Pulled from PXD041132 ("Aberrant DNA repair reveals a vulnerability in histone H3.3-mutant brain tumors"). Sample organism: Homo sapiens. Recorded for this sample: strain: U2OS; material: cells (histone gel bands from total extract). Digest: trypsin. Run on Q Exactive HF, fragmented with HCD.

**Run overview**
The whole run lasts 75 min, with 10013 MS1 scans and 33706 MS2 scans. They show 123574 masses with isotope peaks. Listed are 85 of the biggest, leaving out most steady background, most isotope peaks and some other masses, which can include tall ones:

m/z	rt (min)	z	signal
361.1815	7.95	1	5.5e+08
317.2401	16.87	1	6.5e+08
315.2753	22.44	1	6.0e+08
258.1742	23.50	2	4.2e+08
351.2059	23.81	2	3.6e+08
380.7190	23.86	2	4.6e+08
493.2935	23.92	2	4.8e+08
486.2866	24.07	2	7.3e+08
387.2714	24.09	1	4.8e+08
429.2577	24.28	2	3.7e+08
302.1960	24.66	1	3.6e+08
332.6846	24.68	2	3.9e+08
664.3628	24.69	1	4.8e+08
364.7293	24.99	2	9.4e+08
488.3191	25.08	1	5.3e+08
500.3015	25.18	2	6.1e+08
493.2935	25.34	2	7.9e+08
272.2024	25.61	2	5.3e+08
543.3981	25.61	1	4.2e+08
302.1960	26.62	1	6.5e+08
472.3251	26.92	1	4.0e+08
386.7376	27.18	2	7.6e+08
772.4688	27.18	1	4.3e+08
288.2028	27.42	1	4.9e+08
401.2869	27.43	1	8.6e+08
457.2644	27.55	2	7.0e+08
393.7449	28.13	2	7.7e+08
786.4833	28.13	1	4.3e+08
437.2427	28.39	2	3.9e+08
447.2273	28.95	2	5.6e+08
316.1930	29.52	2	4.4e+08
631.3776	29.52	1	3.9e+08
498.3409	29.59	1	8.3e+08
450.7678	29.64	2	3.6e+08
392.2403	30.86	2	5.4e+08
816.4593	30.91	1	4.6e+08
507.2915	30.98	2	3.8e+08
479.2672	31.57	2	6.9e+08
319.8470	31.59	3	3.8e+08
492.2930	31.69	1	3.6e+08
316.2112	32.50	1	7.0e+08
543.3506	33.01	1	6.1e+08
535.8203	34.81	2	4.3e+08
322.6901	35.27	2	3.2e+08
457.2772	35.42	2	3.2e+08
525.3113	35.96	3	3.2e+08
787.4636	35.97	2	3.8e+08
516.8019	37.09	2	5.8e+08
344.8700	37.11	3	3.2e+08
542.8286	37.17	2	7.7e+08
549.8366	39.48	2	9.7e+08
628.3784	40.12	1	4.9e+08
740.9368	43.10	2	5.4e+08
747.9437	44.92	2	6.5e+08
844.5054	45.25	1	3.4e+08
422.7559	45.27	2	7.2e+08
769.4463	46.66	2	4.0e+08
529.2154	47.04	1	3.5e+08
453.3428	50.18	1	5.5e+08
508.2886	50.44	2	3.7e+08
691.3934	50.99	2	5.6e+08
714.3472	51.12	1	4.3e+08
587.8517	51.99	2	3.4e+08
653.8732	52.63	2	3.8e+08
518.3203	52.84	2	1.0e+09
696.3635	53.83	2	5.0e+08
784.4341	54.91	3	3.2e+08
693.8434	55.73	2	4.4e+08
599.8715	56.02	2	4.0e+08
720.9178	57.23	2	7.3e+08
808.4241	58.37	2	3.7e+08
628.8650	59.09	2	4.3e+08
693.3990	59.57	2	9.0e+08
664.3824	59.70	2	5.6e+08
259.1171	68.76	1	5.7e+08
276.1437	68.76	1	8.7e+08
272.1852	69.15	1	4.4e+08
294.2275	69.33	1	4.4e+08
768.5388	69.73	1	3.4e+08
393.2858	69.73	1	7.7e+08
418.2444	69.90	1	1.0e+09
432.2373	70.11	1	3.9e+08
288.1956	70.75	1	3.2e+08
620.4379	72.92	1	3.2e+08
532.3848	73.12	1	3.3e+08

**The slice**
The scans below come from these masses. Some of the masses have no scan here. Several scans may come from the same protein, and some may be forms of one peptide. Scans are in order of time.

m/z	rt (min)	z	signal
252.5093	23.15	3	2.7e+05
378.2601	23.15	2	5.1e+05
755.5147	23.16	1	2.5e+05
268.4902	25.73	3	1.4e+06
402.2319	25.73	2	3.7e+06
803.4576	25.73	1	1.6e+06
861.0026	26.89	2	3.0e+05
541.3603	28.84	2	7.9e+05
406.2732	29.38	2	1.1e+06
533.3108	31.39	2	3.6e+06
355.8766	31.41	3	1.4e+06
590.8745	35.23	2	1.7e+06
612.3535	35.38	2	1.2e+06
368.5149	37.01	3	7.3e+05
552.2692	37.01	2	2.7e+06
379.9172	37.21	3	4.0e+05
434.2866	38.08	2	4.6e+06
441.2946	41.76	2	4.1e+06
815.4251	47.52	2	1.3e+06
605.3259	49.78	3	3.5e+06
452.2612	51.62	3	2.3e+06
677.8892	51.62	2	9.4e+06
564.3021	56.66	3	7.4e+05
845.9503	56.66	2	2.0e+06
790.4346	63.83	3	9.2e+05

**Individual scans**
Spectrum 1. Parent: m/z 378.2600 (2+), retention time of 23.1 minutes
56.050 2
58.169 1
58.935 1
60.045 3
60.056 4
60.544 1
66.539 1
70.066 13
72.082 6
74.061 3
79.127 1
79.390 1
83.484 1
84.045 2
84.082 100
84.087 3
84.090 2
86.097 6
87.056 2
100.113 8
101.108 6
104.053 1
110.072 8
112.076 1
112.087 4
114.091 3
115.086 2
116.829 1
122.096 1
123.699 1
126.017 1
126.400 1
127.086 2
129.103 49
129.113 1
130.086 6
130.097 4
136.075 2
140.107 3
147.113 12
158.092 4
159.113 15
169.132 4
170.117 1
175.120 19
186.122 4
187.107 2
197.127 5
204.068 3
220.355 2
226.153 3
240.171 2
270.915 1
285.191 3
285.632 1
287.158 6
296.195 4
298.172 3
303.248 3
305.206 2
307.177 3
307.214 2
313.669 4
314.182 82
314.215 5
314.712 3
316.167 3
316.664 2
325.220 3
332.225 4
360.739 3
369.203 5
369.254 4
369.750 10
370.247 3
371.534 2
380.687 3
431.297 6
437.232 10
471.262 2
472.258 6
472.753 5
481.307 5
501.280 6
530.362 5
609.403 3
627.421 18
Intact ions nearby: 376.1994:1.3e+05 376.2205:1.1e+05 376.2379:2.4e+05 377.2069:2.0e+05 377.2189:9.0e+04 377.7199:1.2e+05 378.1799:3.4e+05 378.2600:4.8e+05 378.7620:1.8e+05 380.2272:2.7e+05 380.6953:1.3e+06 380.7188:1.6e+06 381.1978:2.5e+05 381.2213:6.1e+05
Leading candidate: KPVVGKK
ID confidence: fairly high, 95%
Protein: Large ribosomal subunit protein uL4 (RPL4, P36578)
Assignments: 70.066 -> Imm-P, 72.082 -> Imm-V, 101.108 -> a1, 129.103 -> y1-H2O, 130.086 -> y1-NH3, 147.113 -> y1, 226.153 -> b2, 285.191 -> int(VGK), 296.195 -> b6-H2O²⁺, 305.206 -> b6²⁺, 307.214 -> b3-H2O, 314.215 -> y6²⁺, 325.220 -> b3, 332.225 -> y3, 369.254 -> p-H2O²⁺, 369.750 -> p-NH3²⁺, 431.297 -> y4, 481.307 -> b5, 530.362 -> y5, 609.403 -> b6, 627.421 -> y6

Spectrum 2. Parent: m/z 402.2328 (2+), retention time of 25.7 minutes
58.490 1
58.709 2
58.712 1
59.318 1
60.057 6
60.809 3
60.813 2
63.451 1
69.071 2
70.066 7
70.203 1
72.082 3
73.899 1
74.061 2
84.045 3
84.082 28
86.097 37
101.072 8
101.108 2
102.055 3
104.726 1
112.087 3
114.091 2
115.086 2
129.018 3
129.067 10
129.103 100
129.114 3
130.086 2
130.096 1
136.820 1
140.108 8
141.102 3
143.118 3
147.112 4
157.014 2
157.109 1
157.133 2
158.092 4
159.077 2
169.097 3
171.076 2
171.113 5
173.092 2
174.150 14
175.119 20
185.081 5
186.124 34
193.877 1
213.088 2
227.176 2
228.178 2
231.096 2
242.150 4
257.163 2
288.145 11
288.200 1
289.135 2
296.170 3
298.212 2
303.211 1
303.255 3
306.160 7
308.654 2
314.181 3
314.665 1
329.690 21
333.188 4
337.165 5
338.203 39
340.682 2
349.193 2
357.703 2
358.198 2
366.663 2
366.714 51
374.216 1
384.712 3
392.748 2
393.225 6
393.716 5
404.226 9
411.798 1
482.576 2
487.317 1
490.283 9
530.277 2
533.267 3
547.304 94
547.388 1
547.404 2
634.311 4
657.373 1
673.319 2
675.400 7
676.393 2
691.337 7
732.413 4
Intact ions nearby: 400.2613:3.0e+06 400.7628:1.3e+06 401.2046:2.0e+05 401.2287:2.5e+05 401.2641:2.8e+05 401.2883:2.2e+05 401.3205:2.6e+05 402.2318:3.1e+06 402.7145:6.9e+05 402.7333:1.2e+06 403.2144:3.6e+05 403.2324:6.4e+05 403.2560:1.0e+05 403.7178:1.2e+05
Leading candidate: AGKGK(prop)MR
ID confidence: fairly high, 90%
Protein: Large ribosomal subunit protein uL4 (RPL4, P36578)
Assignments: 84.082 -> Imm-K-NH3, 101.072 -> a2, 101.108 -> Imm-K, 112.087 -> Imm-R-NH3, 129.067 -> b2, 129.114 -> Imm-R, 157.109 -> y1-H2O, 158.092 -> y1-NH3, 175.119 -> y1, 186.124 -> int(GK), 242.150 -> int(GK(prop)), 257.163 -> b3, 289.135 -> y2-NH3, 296.170 -> b4-H2O, 306.160 -> y2, 314.181 -> b4, 329.690 -> y5-NH3²⁺, 338.203 -> y5²⁺, 358.198 -> y6-NH3²⁺, 366.714 -> y6²⁺, 393.225 -> p-H2O²⁺, 393.716 -> p-NH3²⁺, 490.283 -> y3, 530.277 -> y4-NH3, 547.304 -> y4, 675.400 -> y5

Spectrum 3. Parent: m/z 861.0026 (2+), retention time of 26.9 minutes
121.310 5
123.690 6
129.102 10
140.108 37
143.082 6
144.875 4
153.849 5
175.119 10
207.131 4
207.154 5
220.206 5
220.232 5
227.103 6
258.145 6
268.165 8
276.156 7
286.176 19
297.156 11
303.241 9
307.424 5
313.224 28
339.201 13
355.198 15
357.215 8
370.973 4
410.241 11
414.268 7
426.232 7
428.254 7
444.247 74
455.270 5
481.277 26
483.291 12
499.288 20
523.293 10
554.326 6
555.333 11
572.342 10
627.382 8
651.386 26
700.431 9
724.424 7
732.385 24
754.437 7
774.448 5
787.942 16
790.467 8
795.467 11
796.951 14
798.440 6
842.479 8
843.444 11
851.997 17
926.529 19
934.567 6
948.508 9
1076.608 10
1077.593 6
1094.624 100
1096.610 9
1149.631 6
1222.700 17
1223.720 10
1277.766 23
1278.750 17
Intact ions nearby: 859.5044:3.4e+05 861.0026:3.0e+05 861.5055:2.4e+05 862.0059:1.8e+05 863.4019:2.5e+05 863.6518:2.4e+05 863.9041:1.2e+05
Leading candidate: AAATK(prop)KPAPEKKPAEK
ID confidence: fairly high, 90%
Protein: Large ribosomal subunit protein uL4 (RPL4, P36578)
Assignments: 129.102 -> y1-H2O, 143.082 -> b2, 227.103 -> int(PE), 258.145 -> y2-H2O, 268.165 -> int(TK(prop)-H2O), 276.156 -> y2, 286.176 -> int(TK(prop)), 297.156 -> b4-H2O, 313.224 -> int(K(prop)K), 339.201 -> int(ATK(prop)-H2O), 355.198 -> int(PEK), 357.215 -> int(ATK(prop)), 414.268 -> int(TK(prop)K), 426.232 -> y4-H2O, 428.254 -> int(AATK(prop)), 444.247 -> y4, 481.277 -> b5-H2O, 483.291 -> int(PEKK), 499.288 -> b5, 554.326 -> y5-H2O, 572.342 -> y5, 627.382 -> b6, 651.386 -> int(PAPEKK), 700.431 -> y6, 724.424 -> b7, 754.437 -> y13²⁺, 787.942 -> b15²⁺, 795.467 -> b8, 851.997 -> p-H2O²⁺, 926.529 -> y8, 1076.608 -> y10-H2O, 1077.593 -> y10-NH3, 1094.624 -> y10, 1222.700 -> y11, 1277.766 -> b12

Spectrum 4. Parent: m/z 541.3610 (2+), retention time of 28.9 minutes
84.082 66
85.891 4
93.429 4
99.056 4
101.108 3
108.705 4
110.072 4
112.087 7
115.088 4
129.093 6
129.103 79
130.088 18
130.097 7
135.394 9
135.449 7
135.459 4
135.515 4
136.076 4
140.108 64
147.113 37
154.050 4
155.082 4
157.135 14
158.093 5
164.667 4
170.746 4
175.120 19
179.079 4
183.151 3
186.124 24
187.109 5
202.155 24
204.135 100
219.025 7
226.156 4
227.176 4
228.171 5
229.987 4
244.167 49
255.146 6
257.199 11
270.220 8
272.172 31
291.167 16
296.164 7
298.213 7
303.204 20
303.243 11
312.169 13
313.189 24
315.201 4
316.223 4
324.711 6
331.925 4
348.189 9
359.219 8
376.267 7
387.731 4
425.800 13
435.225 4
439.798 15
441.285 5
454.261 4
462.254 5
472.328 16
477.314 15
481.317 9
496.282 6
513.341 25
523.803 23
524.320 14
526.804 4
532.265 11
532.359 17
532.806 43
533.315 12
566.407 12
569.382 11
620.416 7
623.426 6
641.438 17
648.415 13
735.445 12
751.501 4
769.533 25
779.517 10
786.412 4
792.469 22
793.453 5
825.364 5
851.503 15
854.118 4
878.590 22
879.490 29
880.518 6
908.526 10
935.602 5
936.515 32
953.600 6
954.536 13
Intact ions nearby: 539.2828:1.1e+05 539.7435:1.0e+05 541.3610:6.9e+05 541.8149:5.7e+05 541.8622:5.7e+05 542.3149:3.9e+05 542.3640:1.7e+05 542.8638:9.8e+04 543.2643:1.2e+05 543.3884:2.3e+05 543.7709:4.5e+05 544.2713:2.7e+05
Leading candidate: no reliable match

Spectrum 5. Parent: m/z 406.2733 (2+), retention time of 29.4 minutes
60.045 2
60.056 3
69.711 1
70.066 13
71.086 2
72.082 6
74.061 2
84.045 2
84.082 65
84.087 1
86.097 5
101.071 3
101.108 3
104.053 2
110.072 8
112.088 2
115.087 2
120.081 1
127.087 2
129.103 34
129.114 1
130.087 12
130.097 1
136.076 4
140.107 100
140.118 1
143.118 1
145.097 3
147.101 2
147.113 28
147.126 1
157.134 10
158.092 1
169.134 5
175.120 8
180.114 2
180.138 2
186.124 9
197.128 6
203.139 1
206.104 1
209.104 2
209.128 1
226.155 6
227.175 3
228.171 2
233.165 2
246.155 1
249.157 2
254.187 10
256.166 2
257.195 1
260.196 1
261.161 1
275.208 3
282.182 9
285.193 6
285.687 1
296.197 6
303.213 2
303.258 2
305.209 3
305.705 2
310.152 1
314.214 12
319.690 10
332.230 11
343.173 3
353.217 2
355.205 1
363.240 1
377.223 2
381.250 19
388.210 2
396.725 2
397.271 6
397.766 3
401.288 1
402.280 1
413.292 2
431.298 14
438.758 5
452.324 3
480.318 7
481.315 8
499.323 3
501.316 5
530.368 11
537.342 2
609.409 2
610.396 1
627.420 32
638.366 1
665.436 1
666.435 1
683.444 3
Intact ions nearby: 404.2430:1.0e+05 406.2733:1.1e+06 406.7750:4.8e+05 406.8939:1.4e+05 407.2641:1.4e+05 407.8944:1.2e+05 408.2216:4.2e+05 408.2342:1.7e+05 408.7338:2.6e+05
Against scan 1, the neutral mass is about 56.03 Da heavier. The peaks in common include that scan's y1, y3, y4, y5, y6 and y6²⁺. Shifted by that mass: that scan's b2 to 282.182, b3 to 381.250, b5 to 537.342, b6 to 665.436.
Leading candidate: K(prop)PVVGKK
ID confidence: fairly high, 85%
Other candidates: (prop)-KPVVGKK, very low, 5%
The doubt is over which residue is modified.
Protein: Large ribosomal subunit protein uL4 (RPL4, P36578)
Assignments, assuming the first: 70.066 -> Imm-P, 72.082 -> Imm-V, 84.082 -> Imm-K-NH3, 101.108 -> Imm-K, 129.103 -> y1-H2O, 130.087 -> y1-NH3, 147.113 -> y1, 157.134 -> a1, 254.187 -> a2, 256.166 -> int(VVG), 275.208 -> y2, 282.182 -> b2, 285.193 -> int(VGK), 296.197 -> int(PVV), 314.214 -> y6²⁺, 332.230 -> y3, 353.217 -> int(PVVG), 363.240 -> b3-H2O, 381.250 -> b3, 397.271 -> p-H2O²⁺, 397.766 -> p-NH3²⁺, 431.298 -> y4, 452.324 -> a4, 480.318 -> b4, 481.315 -> int(PVVGK), 530.368 -> y5, 537.342 -> b5, 610.396 -> y6-NH3, 627.420 -> y6, 665.436 -> b6

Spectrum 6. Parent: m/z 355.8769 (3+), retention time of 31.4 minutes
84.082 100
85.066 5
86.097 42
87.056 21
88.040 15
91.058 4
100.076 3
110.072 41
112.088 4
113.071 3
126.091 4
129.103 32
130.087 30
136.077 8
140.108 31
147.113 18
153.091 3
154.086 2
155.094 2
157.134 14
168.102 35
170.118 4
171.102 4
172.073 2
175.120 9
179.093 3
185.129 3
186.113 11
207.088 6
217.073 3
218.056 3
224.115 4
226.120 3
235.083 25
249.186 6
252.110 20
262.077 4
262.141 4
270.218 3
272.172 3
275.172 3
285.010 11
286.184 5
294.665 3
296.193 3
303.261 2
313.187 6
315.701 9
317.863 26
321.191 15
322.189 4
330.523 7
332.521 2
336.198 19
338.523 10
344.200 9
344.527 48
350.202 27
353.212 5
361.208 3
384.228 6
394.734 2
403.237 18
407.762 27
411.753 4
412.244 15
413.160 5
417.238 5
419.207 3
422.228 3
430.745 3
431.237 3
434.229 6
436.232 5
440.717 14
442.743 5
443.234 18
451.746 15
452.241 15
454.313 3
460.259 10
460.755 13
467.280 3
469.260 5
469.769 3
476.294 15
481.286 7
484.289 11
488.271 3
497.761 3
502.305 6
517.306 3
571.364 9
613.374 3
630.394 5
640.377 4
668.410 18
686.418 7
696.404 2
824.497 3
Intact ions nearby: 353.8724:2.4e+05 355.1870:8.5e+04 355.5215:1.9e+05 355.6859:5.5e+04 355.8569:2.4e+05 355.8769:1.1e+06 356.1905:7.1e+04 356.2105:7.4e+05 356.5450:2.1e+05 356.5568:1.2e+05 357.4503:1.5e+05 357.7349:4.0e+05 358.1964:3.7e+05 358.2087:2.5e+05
Leading candidate: NHK(prop)LRVDK
ID confidence: fairly high, 90%
Protein: Large ribosomal subunit protein uL4 (RPL4, P36578)
Assignments: 84.082 -> Imm-K-NH3, 86.097 -> Imm-L/I, 87.056 -> a1, 88.040 -> Imm-D, 110.072 -> Imm-H, 112.088 -> Imm-R-NH3, 129.103 -> y1-H2O, 130.087 -> y1-NH3, 147.113 -> y1, 224.115 -> a2, 235.083 -> b2-NH3, 252.110 -> b2, 262.141 -> y2, 315.701 -> y5²⁺, 317.863 -> y7³⁺, 350.202 -> p-NH3³⁺, 353.212 -> b5²⁺, 361.208 -> y3, 407.762 -> y6²⁺, 419.207 -> b3-NH3, 436.232 -> b3, 451.746 -> b7-NH3²⁺, 454.313 -> int(K(prop)LR), 460.259 -> b7²⁺, 476.294 -> y7²⁺, 484.289 -> int(LRVD), 517.306 -> y4, 613.374 -> y5-NH3, 630.394 -> y5

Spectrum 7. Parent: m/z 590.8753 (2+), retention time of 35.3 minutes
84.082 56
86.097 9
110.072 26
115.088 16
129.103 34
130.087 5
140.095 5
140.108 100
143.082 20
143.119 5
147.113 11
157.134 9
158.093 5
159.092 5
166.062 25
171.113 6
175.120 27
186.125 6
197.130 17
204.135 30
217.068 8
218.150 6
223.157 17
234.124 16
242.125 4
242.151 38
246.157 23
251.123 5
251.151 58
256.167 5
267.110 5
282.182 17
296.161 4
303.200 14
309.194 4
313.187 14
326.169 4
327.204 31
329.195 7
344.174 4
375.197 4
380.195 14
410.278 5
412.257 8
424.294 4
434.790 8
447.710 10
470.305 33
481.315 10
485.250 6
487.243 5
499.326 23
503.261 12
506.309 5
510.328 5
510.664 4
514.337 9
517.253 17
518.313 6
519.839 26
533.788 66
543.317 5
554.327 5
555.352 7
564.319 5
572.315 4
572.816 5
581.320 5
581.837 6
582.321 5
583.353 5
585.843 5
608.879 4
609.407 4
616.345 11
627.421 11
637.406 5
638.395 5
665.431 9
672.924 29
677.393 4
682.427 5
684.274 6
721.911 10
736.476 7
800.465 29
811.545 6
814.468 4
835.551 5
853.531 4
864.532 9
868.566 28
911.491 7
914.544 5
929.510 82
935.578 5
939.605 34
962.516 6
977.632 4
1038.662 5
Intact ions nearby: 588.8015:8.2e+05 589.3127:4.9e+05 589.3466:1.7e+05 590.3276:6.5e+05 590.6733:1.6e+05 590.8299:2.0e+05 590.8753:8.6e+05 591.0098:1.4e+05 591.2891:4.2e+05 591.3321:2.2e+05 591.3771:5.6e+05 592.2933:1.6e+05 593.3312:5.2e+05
Leading candidate: AAVAGK(prop)KPVVGK
ID confidence: fairly high, 85%
Protein: Large ribosomal subunit protein uL4 (RPL4, P36578)
Assignments: 84.082 -> Imm-K-NH3, 115.088 -> a2, 129.103 -> y1-H2O, 130.087 -> y1-NH3, 143.082 -> b2, 147.113 -> y1, 186.125 -> y2-H2O, 204.135 -> y2, 242.151 -> b3, 256.167 -> int(VVG), 313.187 -> b4, 410.278 -> int(K(prop)KP), 412.257 -> int(VAGK(prop)), 424.294 -> int(KPVV), 434.790 -> y8²⁺, 470.305 -> y9²⁺, 499.326 -> y5, 519.839 -> y10²⁺, 554.327 -> b6, 627.421 -> y6, 682.427 -> b7, 811.545 -> y7, 868.566 -> y8, 939.605 -> y9

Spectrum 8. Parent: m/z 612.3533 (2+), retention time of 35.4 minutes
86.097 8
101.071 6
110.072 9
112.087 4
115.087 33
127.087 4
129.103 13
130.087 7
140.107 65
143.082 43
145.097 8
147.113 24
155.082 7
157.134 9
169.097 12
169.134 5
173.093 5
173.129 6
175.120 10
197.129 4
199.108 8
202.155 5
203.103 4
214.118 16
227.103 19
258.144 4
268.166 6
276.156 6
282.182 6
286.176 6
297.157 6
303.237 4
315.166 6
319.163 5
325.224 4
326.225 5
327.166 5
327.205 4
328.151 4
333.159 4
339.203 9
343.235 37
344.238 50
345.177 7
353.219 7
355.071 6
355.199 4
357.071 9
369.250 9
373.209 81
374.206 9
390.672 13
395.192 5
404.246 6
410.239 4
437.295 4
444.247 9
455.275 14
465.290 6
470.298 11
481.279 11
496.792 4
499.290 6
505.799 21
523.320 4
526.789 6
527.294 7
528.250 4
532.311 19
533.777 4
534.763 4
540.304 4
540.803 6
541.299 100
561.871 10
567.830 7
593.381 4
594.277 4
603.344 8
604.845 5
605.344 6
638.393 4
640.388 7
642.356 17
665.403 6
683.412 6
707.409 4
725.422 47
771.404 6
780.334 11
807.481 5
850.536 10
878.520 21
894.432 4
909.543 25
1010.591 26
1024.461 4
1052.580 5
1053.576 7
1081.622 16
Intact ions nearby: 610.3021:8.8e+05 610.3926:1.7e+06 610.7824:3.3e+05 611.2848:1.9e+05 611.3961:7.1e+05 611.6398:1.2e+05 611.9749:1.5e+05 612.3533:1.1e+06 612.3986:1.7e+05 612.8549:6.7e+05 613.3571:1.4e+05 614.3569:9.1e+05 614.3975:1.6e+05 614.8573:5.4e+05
Relative to scan 3, the neutral mass is about 497.30 Da lighter. Shared peaks include that scan's b2, b5 and y2. Moved by the same mass, divided by the ion's charge: that scan's y13²⁺ to 505.799 (y8²⁺ here).
Leading candidate: AAATK(prop)K(prop)PAPEK
ID confidence: fairly high, 90%
Protein: Large ribosomal subunit protein uL4 (RPL4, P36578)
Assignments: 115.087 -> a2, 129.103 -> y1-H2O, 130.087 -> y1-NH3, 143.082 -> b2, 145.097 -> int(AT-CO), 147.113 -> y1, 155.082 -> int(AT-H2O), 169.097 -> int(PA), 173.093 -> int(AT), 199.108 -> int(PE-CO), 214.118 -> b3, 227.103 -> int(PE), 258.144 -> y2-H2O, 268.166 -> int(TK(prop)-H2O), 276.156 -> y2, 282.182 -> int(K(prop)P), 286.176 -> int(TK(prop)), 297.157 -> b4-H2O, 315.166 -> b4, 353.219 -> int(K(prop)PA), 355.199 -> y3-H2O, 369.250 -> int(K(prop)K(prop)), 373.209 -> y3, 395.192 -> int(PAPE), 444.247 -> y4, 455.275 -> y7²⁺, 470.298 -> int(TK(prop)K(prop)), 481.279 -> b5-H2O, 496.792 -> y8-H2O²⁺, 499.290 -> b5, 505.799 -> y8²⁺, 532.311 -> y9-H2O²⁺, 541.299 -> y5, 567.830 -> y10-H2O²⁺, 603.344 -> p-H2O²⁺, 665.403 -> b6-H2O, 683.412 -> b6, 707.409 -> y6-H2O, 725.422 -> y6, 909.543 -> y7, 1010.591 -> y8, 1081.622 -> y9

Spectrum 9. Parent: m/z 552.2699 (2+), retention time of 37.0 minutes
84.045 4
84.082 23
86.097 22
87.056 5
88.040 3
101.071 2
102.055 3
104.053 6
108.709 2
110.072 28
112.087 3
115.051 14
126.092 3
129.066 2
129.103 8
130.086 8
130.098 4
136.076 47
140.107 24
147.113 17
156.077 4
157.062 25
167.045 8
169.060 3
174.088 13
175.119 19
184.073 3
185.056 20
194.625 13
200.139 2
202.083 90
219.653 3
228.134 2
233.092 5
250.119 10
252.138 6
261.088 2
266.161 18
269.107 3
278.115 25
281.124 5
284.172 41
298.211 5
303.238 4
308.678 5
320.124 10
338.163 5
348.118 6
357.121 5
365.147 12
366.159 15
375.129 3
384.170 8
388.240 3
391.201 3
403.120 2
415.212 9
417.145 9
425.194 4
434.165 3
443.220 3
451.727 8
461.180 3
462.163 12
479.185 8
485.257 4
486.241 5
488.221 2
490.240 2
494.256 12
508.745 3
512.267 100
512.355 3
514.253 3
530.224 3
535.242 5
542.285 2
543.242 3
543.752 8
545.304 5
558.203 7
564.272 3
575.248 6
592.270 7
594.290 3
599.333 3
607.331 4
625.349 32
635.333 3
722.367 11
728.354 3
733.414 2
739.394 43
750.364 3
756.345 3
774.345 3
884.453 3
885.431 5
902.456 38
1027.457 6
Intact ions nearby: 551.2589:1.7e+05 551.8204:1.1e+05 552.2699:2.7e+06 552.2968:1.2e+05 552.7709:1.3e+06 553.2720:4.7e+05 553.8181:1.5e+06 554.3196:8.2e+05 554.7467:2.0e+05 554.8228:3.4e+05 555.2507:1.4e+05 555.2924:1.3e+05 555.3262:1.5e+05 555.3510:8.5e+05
Leading candidate: SNYNLPMHK
ID confidence: high, 99%
Protein: Large ribosomal subunit protein uL4 (RPL4, P36578)
Assignments: 84.082 -> Imm-K-NH3, 86.097 -> Imm-L/I, 87.056 -> Imm-N, 104.053 -> Imm-M, 110.072 -> Imm-H, 129.103 -> y1-H2O, 130.086 -> y1-NH3, 136.076 -> Imm-Y, 147.113 -> y1, 174.088 -> a2, 184.073 -> b2-H2O, 185.056 -> b2-NH3, 200.139 -> int(NL-CO), 202.083 -> b2, 228.134 -> int(NL), 250.119 -> int(NY-CO), 266.161 -> y2-H2O, 269.107 -> int(MH), 278.115 -> int(NY), 284.172 -> y2, 348.118 -> b3-NH3, 365.147 -> b3, 366.159 -> int(PMH), 391.201 -> int(YNL), 415.212 -> y3, 443.220 -> y7-NH3²⁺, 451.727 -> y7²⁺, 461.180 -> b4-H2O, 462.163 -> b4-NH3, 479.185 -> b4, 494.256 -> y4-H2O, 508.745 -> y8²⁺, 512.267 -> y4, 543.752 -> p-NH3²⁺, 575.248 -> b5-NH3, 592.270 -> b5, 625.349 -> y5, 722.367 -> y6-NH3, 739.394 -> y6, 885.431 -> y7-NH3, 902.456 -> y7

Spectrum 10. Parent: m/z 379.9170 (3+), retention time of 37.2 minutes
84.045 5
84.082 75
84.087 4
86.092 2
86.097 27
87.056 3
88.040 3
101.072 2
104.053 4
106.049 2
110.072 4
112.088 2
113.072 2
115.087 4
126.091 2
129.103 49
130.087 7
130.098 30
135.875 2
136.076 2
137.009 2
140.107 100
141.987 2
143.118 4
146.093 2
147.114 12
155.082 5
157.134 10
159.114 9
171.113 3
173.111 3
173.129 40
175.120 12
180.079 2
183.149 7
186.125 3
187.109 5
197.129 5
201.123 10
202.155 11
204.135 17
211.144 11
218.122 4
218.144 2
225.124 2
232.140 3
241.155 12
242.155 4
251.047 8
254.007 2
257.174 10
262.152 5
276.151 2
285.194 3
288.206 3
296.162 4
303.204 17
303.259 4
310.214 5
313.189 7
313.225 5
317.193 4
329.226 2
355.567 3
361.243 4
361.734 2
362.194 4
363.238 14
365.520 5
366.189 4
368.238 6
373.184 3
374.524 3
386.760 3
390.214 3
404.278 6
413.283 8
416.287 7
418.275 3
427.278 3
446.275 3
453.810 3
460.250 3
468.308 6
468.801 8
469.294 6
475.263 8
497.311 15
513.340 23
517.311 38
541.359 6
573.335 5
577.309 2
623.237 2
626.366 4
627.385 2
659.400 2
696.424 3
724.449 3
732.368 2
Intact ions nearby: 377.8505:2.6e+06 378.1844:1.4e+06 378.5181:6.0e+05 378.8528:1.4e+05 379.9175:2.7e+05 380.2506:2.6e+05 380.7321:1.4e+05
Leading candidate: K(prop)QK(prop)KPLVGK
ID confidence: medium, 70%
Other candidates: K(prop)QKK(prop)PLVGK, very low, 15%
The doubt is over which residue is modified.
Protein: Large ribosomal subunit protein uL4 (RPL4, P36578)
Assignments, assuming the first: 84.045 -> Imm-Q-NH3, 84.082 -> Imm-K-NH3, 86.097 -> Imm-L/I, 101.072 -> Imm-Q, 129.103 -> y1-H2O, 130.087 -> y1-NH3, 147.114 -> y1, 157.134 -> a1, 186.125 -> y2-H2O, 187.109 -> y2-NH3, 204.135 -> y2, 257.174 -> y5²⁺, 285.194 -> a2, 296.162 -> b2-NH3, 303.204 -> y3, 310.214 -> int(PLV), 313.189 -> b2, 361.734 -> b5²⁺, 413.283 -> y7²⁺, 416.287 -> y4, 418.275 -> b6²⁺, 468.801 -> y8-NH3²⁺, 497.311 -> b3, 513.340 -> y5

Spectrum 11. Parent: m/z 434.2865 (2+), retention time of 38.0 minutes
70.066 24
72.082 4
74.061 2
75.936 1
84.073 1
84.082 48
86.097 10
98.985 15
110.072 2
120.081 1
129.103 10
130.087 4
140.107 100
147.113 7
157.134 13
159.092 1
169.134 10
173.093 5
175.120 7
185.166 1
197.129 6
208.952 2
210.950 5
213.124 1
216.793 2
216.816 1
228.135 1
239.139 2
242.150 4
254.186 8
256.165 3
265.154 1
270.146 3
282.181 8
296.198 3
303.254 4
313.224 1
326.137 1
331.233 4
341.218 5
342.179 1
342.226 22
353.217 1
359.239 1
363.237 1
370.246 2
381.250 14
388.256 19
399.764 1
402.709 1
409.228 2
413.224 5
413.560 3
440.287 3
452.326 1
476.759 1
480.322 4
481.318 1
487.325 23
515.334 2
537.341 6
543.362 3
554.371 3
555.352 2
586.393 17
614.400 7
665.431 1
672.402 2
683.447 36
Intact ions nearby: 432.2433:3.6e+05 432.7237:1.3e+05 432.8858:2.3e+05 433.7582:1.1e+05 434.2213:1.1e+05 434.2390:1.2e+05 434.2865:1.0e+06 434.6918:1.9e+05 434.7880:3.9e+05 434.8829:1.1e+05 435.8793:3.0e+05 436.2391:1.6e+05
Leading candidate: K(prop)PVVGK(prop)K
ID confidence: low, 45%
Other candidates: (prop)-KPVVGK(prop)K, low, 45%
The doubt is over which residue is modified.
Protein: Large ribosomal subunit protein uL4 (RPL4, P36578)
Assignments, assuming the first: 70.066 -> Imm-P, 72.082 -> Imm-V, 84.082 -> Imm-K-NH3, 129.103 -> y1-H2O, 130.087 -> y1-NH3, 147.113 -> y1, 157.134 -> a1, 169.134 -> int(PV-CO), 197.129 -> int(PV), 242.150 -> int(GK(prop)), 254.186 -> a2, 256.165 -> int(VVG), 265.154 -> b2-NH3, 282.181 -> b2, 296.198 -> int(PVV), 313.224 -> y2-H2O, 331.233 -> y2, 341.218 -> int(VGK(prop)), 342.226 -> y6²⁺, 353.217 -> int(PVVG), 363.237 -> b3-H2O, 370.246 -> y3-H2O, 381.250 -> b3, 388.256 -> y3, 440.287 -> int(VVGK(prop)), 452.326 -> a4, 480.322 -> b4, 487.325 -> y4, 537.341 -> b5, 586.393 -> y5, 683.447 -> y6

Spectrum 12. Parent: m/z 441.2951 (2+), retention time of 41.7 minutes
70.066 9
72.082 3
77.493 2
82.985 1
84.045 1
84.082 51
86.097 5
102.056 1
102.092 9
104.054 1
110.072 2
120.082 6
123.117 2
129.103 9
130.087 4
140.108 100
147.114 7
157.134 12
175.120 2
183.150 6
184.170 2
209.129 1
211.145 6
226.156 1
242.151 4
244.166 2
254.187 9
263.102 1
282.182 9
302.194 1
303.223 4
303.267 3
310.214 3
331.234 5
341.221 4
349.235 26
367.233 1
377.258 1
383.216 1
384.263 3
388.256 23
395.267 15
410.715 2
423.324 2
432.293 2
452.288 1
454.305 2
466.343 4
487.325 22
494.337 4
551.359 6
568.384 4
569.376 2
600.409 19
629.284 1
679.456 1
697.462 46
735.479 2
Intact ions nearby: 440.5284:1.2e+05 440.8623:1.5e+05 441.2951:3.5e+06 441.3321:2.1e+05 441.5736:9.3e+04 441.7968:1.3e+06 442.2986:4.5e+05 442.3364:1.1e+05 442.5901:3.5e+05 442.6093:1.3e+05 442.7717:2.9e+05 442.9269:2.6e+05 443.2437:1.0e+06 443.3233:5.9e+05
Leading candidate: K(prop)PLVGK(prop)K
ID confidence: low, 50%
Other candidates: (prop)-KPLVGK(prop)K, low, 40%
The doubt is over which residue is modified.
Protein: Large ribosomal subunit protein uL4 (RPL4, P36578)
Assignments, assuming the first: 70.066 -> Imm-P, 72.082 -> Imm-V, 84.082 -> Imm-K-NH3, 86.097 -> Imm-L/I, 129.103 -> y1-H2O, 130.087 -> y1-NH3, 147.114 -> y1, 157.134 -> a1, 183.150 -> int(PL-CO), 211.145 -> int(PL), 242.151 -> int(GK(prop)), 244.166 -> y4²⁺, 254.187 -> a2, 282.182 -> b2, 310.214 -> int(PLV), 331.234 -> y2, 341.221 -> int(VGK(prop)), 349.235 -> y6²⁺, 367.233 -> int(PLVG), 377.258 -> b3-H2O, 388.256 -> y3, 395.267 -> b3, 432.293 -> p-H2O²⁺, 454.305 -> int(LVGK(prop)), 466.343 -> a4, 487.325 -> y4, 494.337 -> b4, 551.359 -> b5, 600.409 -> y5, 697.462 -> y6, 735.479 -> b6

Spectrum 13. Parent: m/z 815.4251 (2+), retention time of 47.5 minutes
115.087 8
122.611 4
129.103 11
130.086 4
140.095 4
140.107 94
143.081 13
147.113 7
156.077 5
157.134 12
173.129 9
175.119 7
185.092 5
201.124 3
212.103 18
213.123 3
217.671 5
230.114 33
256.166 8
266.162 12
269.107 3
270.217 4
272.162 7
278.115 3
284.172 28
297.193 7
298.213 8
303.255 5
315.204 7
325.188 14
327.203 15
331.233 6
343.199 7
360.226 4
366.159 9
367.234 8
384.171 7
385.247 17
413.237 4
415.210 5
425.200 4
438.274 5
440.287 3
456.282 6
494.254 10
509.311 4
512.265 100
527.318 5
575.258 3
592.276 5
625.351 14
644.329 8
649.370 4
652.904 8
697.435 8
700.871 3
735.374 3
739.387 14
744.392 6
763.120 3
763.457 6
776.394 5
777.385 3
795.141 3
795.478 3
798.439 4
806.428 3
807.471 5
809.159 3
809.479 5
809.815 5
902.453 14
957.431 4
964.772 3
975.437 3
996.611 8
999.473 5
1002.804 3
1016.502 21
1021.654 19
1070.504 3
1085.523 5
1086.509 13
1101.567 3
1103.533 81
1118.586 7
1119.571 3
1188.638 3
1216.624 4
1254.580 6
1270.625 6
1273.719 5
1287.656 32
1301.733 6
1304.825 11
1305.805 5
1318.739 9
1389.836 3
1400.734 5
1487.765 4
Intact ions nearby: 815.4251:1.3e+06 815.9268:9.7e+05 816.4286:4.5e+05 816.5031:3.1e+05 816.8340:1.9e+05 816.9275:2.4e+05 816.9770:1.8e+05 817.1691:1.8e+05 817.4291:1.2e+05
Compared with scan 9, the neutral mass is about 526.31 Da heavier. Shared peaks include scan 9's y1, y2, y3, y4, y5, y6 and y7. Moved by the same mass: that scan's b5 to 1118.586 (b10 here).
Leading candidate: AASLK(prop)SNYNLPMHK
ID confidence: fairly high, 90%
Protein: Large ribosomal subunit protein uL4 (RPL4, P36578)
Assignments: 115.087 -> a2, 129.103 -> y1-H2O, 130.086 -> y1-NH3, 143.081 -> b2, 147.113 -> y1, 173.129 -> int(SL-CO), 201.124 -> int(SL), 212.103 -> b3-H2O, 230.114 -> b3, 266.162 -> y2-H2O, 269.107 -> int(MH), 270.217 -> int(LK(prop)-CO), 272.162 -> int(K(prop)S), 278.115 -> int(NY), 284.172 -> y2, 298.213 -> int(LK(prop)), 315.204 -> a4, 325.188 -> b4-H2O, 343.199 -> b4, 366.159 -> int(PMH), 367.234 -> int(SLK(prop)-H2O), 385.247 -> int(SLK(prop)), 415.210 -> y3, 456.282 -> int(ASLK(prop)), 494.254 -> b9-H2O²⁺, 509.311 -> b5-H2O, 512.265 -> y4, 527.318 -> b5, 625.351 -> y5, 644.329 -> y10²⁺, 700.871 -> y11²⁺, 735.374 -> y12-H2O²⁺, 739.387 -> y6, 744.392 -> y12²⁺, 806.428 -> p-H2O²⁺, 902.453 -> y7, 999.473 -> y8-NH3, 1016.502 -> y8, 1085.523 -> y9-H2O, 1086.509 -> y9-NH3, 1101.567 -> b10-NH3, 1103.533 -> y9, 1118.586 -> b10, 1270.625 -> y10-NH3, 1287.656 -> y10, 1400.734 -> y11, 1487.765 -> y12

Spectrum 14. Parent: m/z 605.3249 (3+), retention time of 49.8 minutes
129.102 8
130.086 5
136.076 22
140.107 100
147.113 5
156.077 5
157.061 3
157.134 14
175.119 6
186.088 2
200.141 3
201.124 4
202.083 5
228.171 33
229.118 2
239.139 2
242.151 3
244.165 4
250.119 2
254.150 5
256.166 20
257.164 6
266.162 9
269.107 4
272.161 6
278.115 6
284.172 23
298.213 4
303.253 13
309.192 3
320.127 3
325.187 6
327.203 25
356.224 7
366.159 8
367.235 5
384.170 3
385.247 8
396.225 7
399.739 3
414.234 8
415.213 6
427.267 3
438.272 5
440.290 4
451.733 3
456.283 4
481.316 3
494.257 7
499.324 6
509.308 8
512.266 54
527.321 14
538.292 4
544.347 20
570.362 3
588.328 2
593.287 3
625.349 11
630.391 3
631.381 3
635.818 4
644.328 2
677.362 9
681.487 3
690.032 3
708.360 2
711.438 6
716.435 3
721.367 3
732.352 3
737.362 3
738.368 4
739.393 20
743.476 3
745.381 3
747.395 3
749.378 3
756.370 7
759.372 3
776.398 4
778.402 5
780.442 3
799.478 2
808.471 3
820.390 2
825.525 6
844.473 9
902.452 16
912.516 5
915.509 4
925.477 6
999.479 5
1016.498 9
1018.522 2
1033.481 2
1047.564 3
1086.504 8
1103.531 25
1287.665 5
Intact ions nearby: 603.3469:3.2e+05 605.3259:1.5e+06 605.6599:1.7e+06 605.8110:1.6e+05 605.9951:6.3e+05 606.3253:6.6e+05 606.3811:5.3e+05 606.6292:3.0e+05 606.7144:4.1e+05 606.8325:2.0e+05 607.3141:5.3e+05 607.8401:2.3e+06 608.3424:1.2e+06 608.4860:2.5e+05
Against scan 13, the neutral mass is about 184.12 Da heavier. Recurring here: scan 13's y3, y4, y5, y6, y7, y8, y9 and y10²⁺. Shifted by that mass: that scan's b2 to 327.203 (b3 here), b3 to 414.234 (b4 here), b4 to 527.321 (b5 here), b5 to 711.438 (b6 here).
Leading candidate: (prop)-KAASLK(prop)SNYNLPMHK
ID confidence: medium, 80%
Other candidates: K(prop)AASLK(prop)SNYNLPMHK, very low, 5%
The doubt is over which residue is modified.
Protein: Large ribosomal subunit protein uL4 (RPL4, P36578)
Assignments, assuming the first: 129.102 -> y1-H2O, 130.086 -> y1-NH3, 136.076 -> Imm-Y, 147.113 -> y1, 157.134 -> a1, 201.124 -> int(SL), 202.083 -> int(SN), 228.171 -> a2, 239.139 -> b2-NH3, 244.165 -> int(K(prop)S-CO), 250.119 -> int(NY-CO), 254.150 -> int(K(prop)S-H2O), 256.166 -> b2, 266.162 -> y2-H2O, 269.107 -> int(MH), 272.161 -> int(K(prop)S), 278.115 -> int(NY), 284.172 -> y2, 298.213 -> int(LK(prop)), 309.192 -> b3-H2O, 325.187 -> int(NLP), 327.203 -> b3, 356.224 -> b6²⁺, 366.159 -> int(PMH), 367.235 -> int(SLK(prop)-H2O), 385.247 -> int(SLK(prop)), 396.225 -> b4-H2O, 399.739 -> b7²⁺, 414.234 -> b4, 415.213 -> y3, 451.733 -> y7²⁺, 456.283 -> int(ASLK(prop)), 494.257 -> y4-H2O, 499.324 -> a5, 509.308 -> b5-H2O, 512.266 -> y4, 527.321 -> b5, 538.292 -> b9²⁺, 625.349 -> y5, 635.818 -> y10-NH3²⁺, 644.328 -> y10²⁺, 711.438 -> b6, 739.393 -> y6, 902.452 -> y7, 912.516 -> b8, 999.479 -> y8-NH3, 1016.498 -> y8, 1086.504 -> y9-NH3, 1103.531 -> y9

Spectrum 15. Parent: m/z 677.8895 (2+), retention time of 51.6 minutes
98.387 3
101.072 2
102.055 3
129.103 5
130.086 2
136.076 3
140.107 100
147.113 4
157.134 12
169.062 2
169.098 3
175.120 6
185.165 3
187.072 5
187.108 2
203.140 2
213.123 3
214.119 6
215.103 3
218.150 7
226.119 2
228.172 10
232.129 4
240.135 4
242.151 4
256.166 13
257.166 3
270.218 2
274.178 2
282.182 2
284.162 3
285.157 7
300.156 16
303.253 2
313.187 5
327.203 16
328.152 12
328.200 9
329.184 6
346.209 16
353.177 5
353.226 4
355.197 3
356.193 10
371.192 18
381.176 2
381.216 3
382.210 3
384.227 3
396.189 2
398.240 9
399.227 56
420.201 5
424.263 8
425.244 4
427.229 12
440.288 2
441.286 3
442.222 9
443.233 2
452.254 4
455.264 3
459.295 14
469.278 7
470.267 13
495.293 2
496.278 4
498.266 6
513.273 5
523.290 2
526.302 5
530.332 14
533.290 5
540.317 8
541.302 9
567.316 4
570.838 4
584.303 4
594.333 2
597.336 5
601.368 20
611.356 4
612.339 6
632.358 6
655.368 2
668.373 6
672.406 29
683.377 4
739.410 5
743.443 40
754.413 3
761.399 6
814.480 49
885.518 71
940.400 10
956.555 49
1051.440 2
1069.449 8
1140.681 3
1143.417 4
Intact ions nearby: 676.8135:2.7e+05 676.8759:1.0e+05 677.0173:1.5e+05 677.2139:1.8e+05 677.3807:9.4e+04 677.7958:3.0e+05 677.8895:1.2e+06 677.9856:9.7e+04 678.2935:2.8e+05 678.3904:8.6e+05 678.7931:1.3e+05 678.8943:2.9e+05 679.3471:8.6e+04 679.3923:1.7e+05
Leading candidate: VDK(prop)AAAAAAALQAK
ID confidence: fairly high, 90%
Protein: Large ribosomal subunit protein uL4 (RPL4, P36578)
Assignments: 101.072 -> Imm-Q, 129.103 -> y1-H2O, 130.086 -> y1-NH3, 147.113 -> y1, 187.108 -> a2, 214.119 -> int(AAA), 215.103 -> b2, 218.150 -> y2, 228.172 -> int(K(prop)A-CO), 242.151 -> int(LQ), 256.166 -> int(K(prop)A), 285.157 -> int(AAAA), 300.156 -> int(DK(prop)), 313.187 -> int(ALQ), 327.203 -> int(K(prop)AA), 328.200 -> y3-H2O, 329.184 -> y3-NH3, 346.209 -> y3, 371.192 -> int(DK(prop)A), 381.216 -> b3-H2O, 384.227 -> int(AALQ), 398.240 -> int(K(prop)AAA), 399.227 -> b3, 441.286 -> y4-H2O, 452.254 -> b4-H2O, 459.295 -> y4, 470.267 -> b4, 523.290 -> b5-H2O, 530.332 -> y5, 541.302 -> b5, 570.838 -> y12²⁺, 601.368 -> y6, 612.339 -> b6, 672.406 -> y7, 683.377 -> b7, 743.443 -> y8, 754.413 -> b8, 814.480 -> y9, 885.518 -> y10, 956.555 -> y11, 1140.681 -> y12

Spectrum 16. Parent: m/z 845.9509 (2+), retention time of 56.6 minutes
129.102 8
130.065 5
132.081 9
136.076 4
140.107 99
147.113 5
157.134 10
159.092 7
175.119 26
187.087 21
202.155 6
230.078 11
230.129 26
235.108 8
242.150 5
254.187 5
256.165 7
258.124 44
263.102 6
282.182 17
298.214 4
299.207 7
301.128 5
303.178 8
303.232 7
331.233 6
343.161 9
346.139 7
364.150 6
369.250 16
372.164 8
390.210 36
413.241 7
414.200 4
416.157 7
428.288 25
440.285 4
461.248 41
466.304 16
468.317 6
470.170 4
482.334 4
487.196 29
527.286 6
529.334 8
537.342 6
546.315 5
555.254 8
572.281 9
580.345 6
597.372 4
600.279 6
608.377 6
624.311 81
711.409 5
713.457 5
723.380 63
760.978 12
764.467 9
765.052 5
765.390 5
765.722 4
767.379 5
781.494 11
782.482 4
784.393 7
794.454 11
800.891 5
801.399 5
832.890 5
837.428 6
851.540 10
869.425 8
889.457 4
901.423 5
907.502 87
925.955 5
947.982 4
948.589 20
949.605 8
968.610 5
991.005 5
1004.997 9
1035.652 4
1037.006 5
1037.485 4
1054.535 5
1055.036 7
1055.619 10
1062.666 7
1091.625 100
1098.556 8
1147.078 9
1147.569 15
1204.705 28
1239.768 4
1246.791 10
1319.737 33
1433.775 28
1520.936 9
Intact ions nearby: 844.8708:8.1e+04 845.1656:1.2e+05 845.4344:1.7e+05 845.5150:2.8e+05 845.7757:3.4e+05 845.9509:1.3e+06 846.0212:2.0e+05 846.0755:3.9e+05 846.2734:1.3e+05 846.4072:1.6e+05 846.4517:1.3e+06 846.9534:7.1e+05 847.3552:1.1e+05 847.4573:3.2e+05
Leading candidate: AWNDIK(prop)K(prop)VYASQR
ID confidence: fairly high, 90%
Protein: Large ribosomal subunit protein uL4 (RPL4, P36578)
Assignments: 136.076 -> Imm-Y, 159.092 -> Imm-W, 175.119 -> y1, 230.078 -> int(ND), 230.129 -> a2, 235.108 -> int(YA), 258.124 -> b2, 298.214 -> int(IK(prop)), 301.128 -> int(WN), 303.178 -> y2, 343.161 -> int(NDI), 369.250 -> int(K(prop)K(prop)), 372.164 -> b3, 390.210 -> y3, 413.241 -> int(DIK(prop)), 416.157 -> int(WND), 461.248 -> y4, 468.317 -> int(K(prop)K(prop)V), 470.170 -> b4-NH3, 482.334 -> int(IK(prop)K(prop)), 487.196 -> b4, 527.286 -> int(NDIK(prop)), 546.315 -> y8²⁺, 572.281 -> a5, 600.279 -> b5, 624.311 -> y5, 723.380 -> y6, 767.379 -> b6-NH3, 784.393 -> b6, 907.502 -> y7, 1091.625 -> y8, 1204.705 -> y9, 1319.737 -> y10, 1433.775 -> y11

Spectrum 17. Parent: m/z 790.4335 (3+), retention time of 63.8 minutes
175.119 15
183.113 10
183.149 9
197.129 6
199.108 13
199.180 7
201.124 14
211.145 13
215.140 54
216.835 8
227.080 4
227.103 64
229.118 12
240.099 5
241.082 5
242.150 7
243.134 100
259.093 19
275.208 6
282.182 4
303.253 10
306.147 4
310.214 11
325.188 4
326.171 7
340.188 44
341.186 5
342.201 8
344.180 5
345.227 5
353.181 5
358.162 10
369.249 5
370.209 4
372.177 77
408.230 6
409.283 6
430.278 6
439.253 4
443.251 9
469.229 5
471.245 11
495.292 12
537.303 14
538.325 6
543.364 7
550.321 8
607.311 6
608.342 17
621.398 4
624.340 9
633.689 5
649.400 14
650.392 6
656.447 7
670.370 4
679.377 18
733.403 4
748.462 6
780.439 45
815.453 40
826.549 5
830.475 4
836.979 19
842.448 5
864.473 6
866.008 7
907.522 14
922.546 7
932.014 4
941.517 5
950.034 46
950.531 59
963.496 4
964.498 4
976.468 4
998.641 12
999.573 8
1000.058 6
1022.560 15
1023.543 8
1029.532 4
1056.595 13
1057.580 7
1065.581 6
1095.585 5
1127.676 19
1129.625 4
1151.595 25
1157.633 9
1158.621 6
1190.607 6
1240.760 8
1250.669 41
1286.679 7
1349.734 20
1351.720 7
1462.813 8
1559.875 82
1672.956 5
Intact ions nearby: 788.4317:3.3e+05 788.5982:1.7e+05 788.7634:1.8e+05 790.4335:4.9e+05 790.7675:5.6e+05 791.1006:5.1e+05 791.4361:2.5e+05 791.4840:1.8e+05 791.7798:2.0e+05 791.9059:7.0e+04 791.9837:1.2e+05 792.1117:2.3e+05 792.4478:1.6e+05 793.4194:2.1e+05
Leading candidate: IEEVPELPLVVEDK(prop)VEGYKK
ID confidence: fairly high, 90%
Protein: Large ribosomal subunit protein uL4 (RPL4, P36578)
Assignments: 183.149 -> int(LP-CO), 197.129 -> int(VP), 199.108 -> int(PE-CO), 201.124 -> int(EV-CO), 211.145 -> int(LP), 215.140 -> a2, 227.103 -> int(PE), 229.118 -> int(EV), 241.082 -> int(EE-H2O), 243.134 -> b2, 259.093 -> int(EE), 275.208 -> y2, 310.214 -> int(PLV), 326.171 -> int(EVP), 340.188 -> int(PEL), 344.180 -> a3, 358.162 -> int(EEV), 372.177 -> b3, 409.283 -> int(PLVV), 439.253 -> int(VPEL), 443.251 -> a4, 471.245 -> b4, 495.292 -> y4, 538.325 -> int(PLVVE), 550.321 -> int(PELPL), 607.311 -> y5-NH3, 624.340 -> y5, 780.439 -> y13²⁺, 836.979 -> y14²⁺, 864.473 -> b15-H2O²⁺, 907.522 -> y7, 941.517 -> y16-NH3²⁺, 950.034 -> y16²⁺, 950.531 -> y16²⁺ isotope, 999.573 -> y17²⁺, 1022.560 -> y8, 1151.595 -> y9, 1250.669 -> y10, 1349.734 -> y11, 1462.813 -> y12, 1559.875 -> y13, 1672.956 -> y14

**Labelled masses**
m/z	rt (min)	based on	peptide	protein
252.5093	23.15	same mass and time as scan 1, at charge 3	KPVVGKK	RPL4
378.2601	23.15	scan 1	KPVVGKK	RPL4
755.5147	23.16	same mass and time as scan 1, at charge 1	KPVVGKK	RPL4
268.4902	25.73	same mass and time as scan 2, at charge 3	AGKGK(prop)MR	RPL4
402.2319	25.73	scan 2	AGKGK(prop)MR	RPL4
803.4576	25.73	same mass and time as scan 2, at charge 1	AGKGK(prop)MR	RPL4
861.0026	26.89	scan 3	AAATK(prop)KPAPEKKPAEK	RPL4
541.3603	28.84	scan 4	unlabelled	-
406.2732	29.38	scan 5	K(prop)PVVGKK (site uncertain)	RPL4
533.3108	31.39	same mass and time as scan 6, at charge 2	NHK(prop)LRVDK	RPL4
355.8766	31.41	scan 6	NHK(prop)LRVDK	RPL4
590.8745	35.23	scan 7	AAVAGK(prop)KPVVGK	RPL4
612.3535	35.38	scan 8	AAATK(prop)K(prop)PAPEK	RPL4
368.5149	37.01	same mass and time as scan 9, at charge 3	SNYNLPMHK	RPL4
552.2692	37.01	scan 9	SNYNLPMHK	RPL4
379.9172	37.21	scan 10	K(prop)QK(prop)KPLVGK (site uncertain)	RPL4
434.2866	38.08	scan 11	K(prop)PVVGK(prop)K (site uncertain)	RPL4
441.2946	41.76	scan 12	K(prop)PLVGK(prop)K (site uncertain)	RPL4
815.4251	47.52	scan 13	AASLK(prop)SNYNLPMHK	RPL4
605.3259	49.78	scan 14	(prop)-KAASLK(prop)SNYNLPMHK (site uncertain)	RPL4
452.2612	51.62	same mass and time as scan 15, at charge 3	VDK(prop)AAAAAAALQAK	RPL4
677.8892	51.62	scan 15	VDK(prop)AAAAAAALQAK	RPL4
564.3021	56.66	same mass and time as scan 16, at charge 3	AWNDIK(prop)K(prop)VYASQR	RPL4
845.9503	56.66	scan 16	AWNDIK(prop)K(prop)VYASQR	RPL4
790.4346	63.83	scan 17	IEEVPELPLVVEDK(prop)VEGYKK	RPL4

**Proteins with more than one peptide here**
- Scans 1, 2, 3, 5, 6, 7, 8, 9, 10, 11, 12, 13, 14, 15, 16 and 17: 14 peptides of Large ribosomal subunit protein uL4 (RPL4, P36578). These scans cover residues 144-163, 176-188, 191-197, 269-283, 346-364, 369-381 and 391-416 of its 427 residues.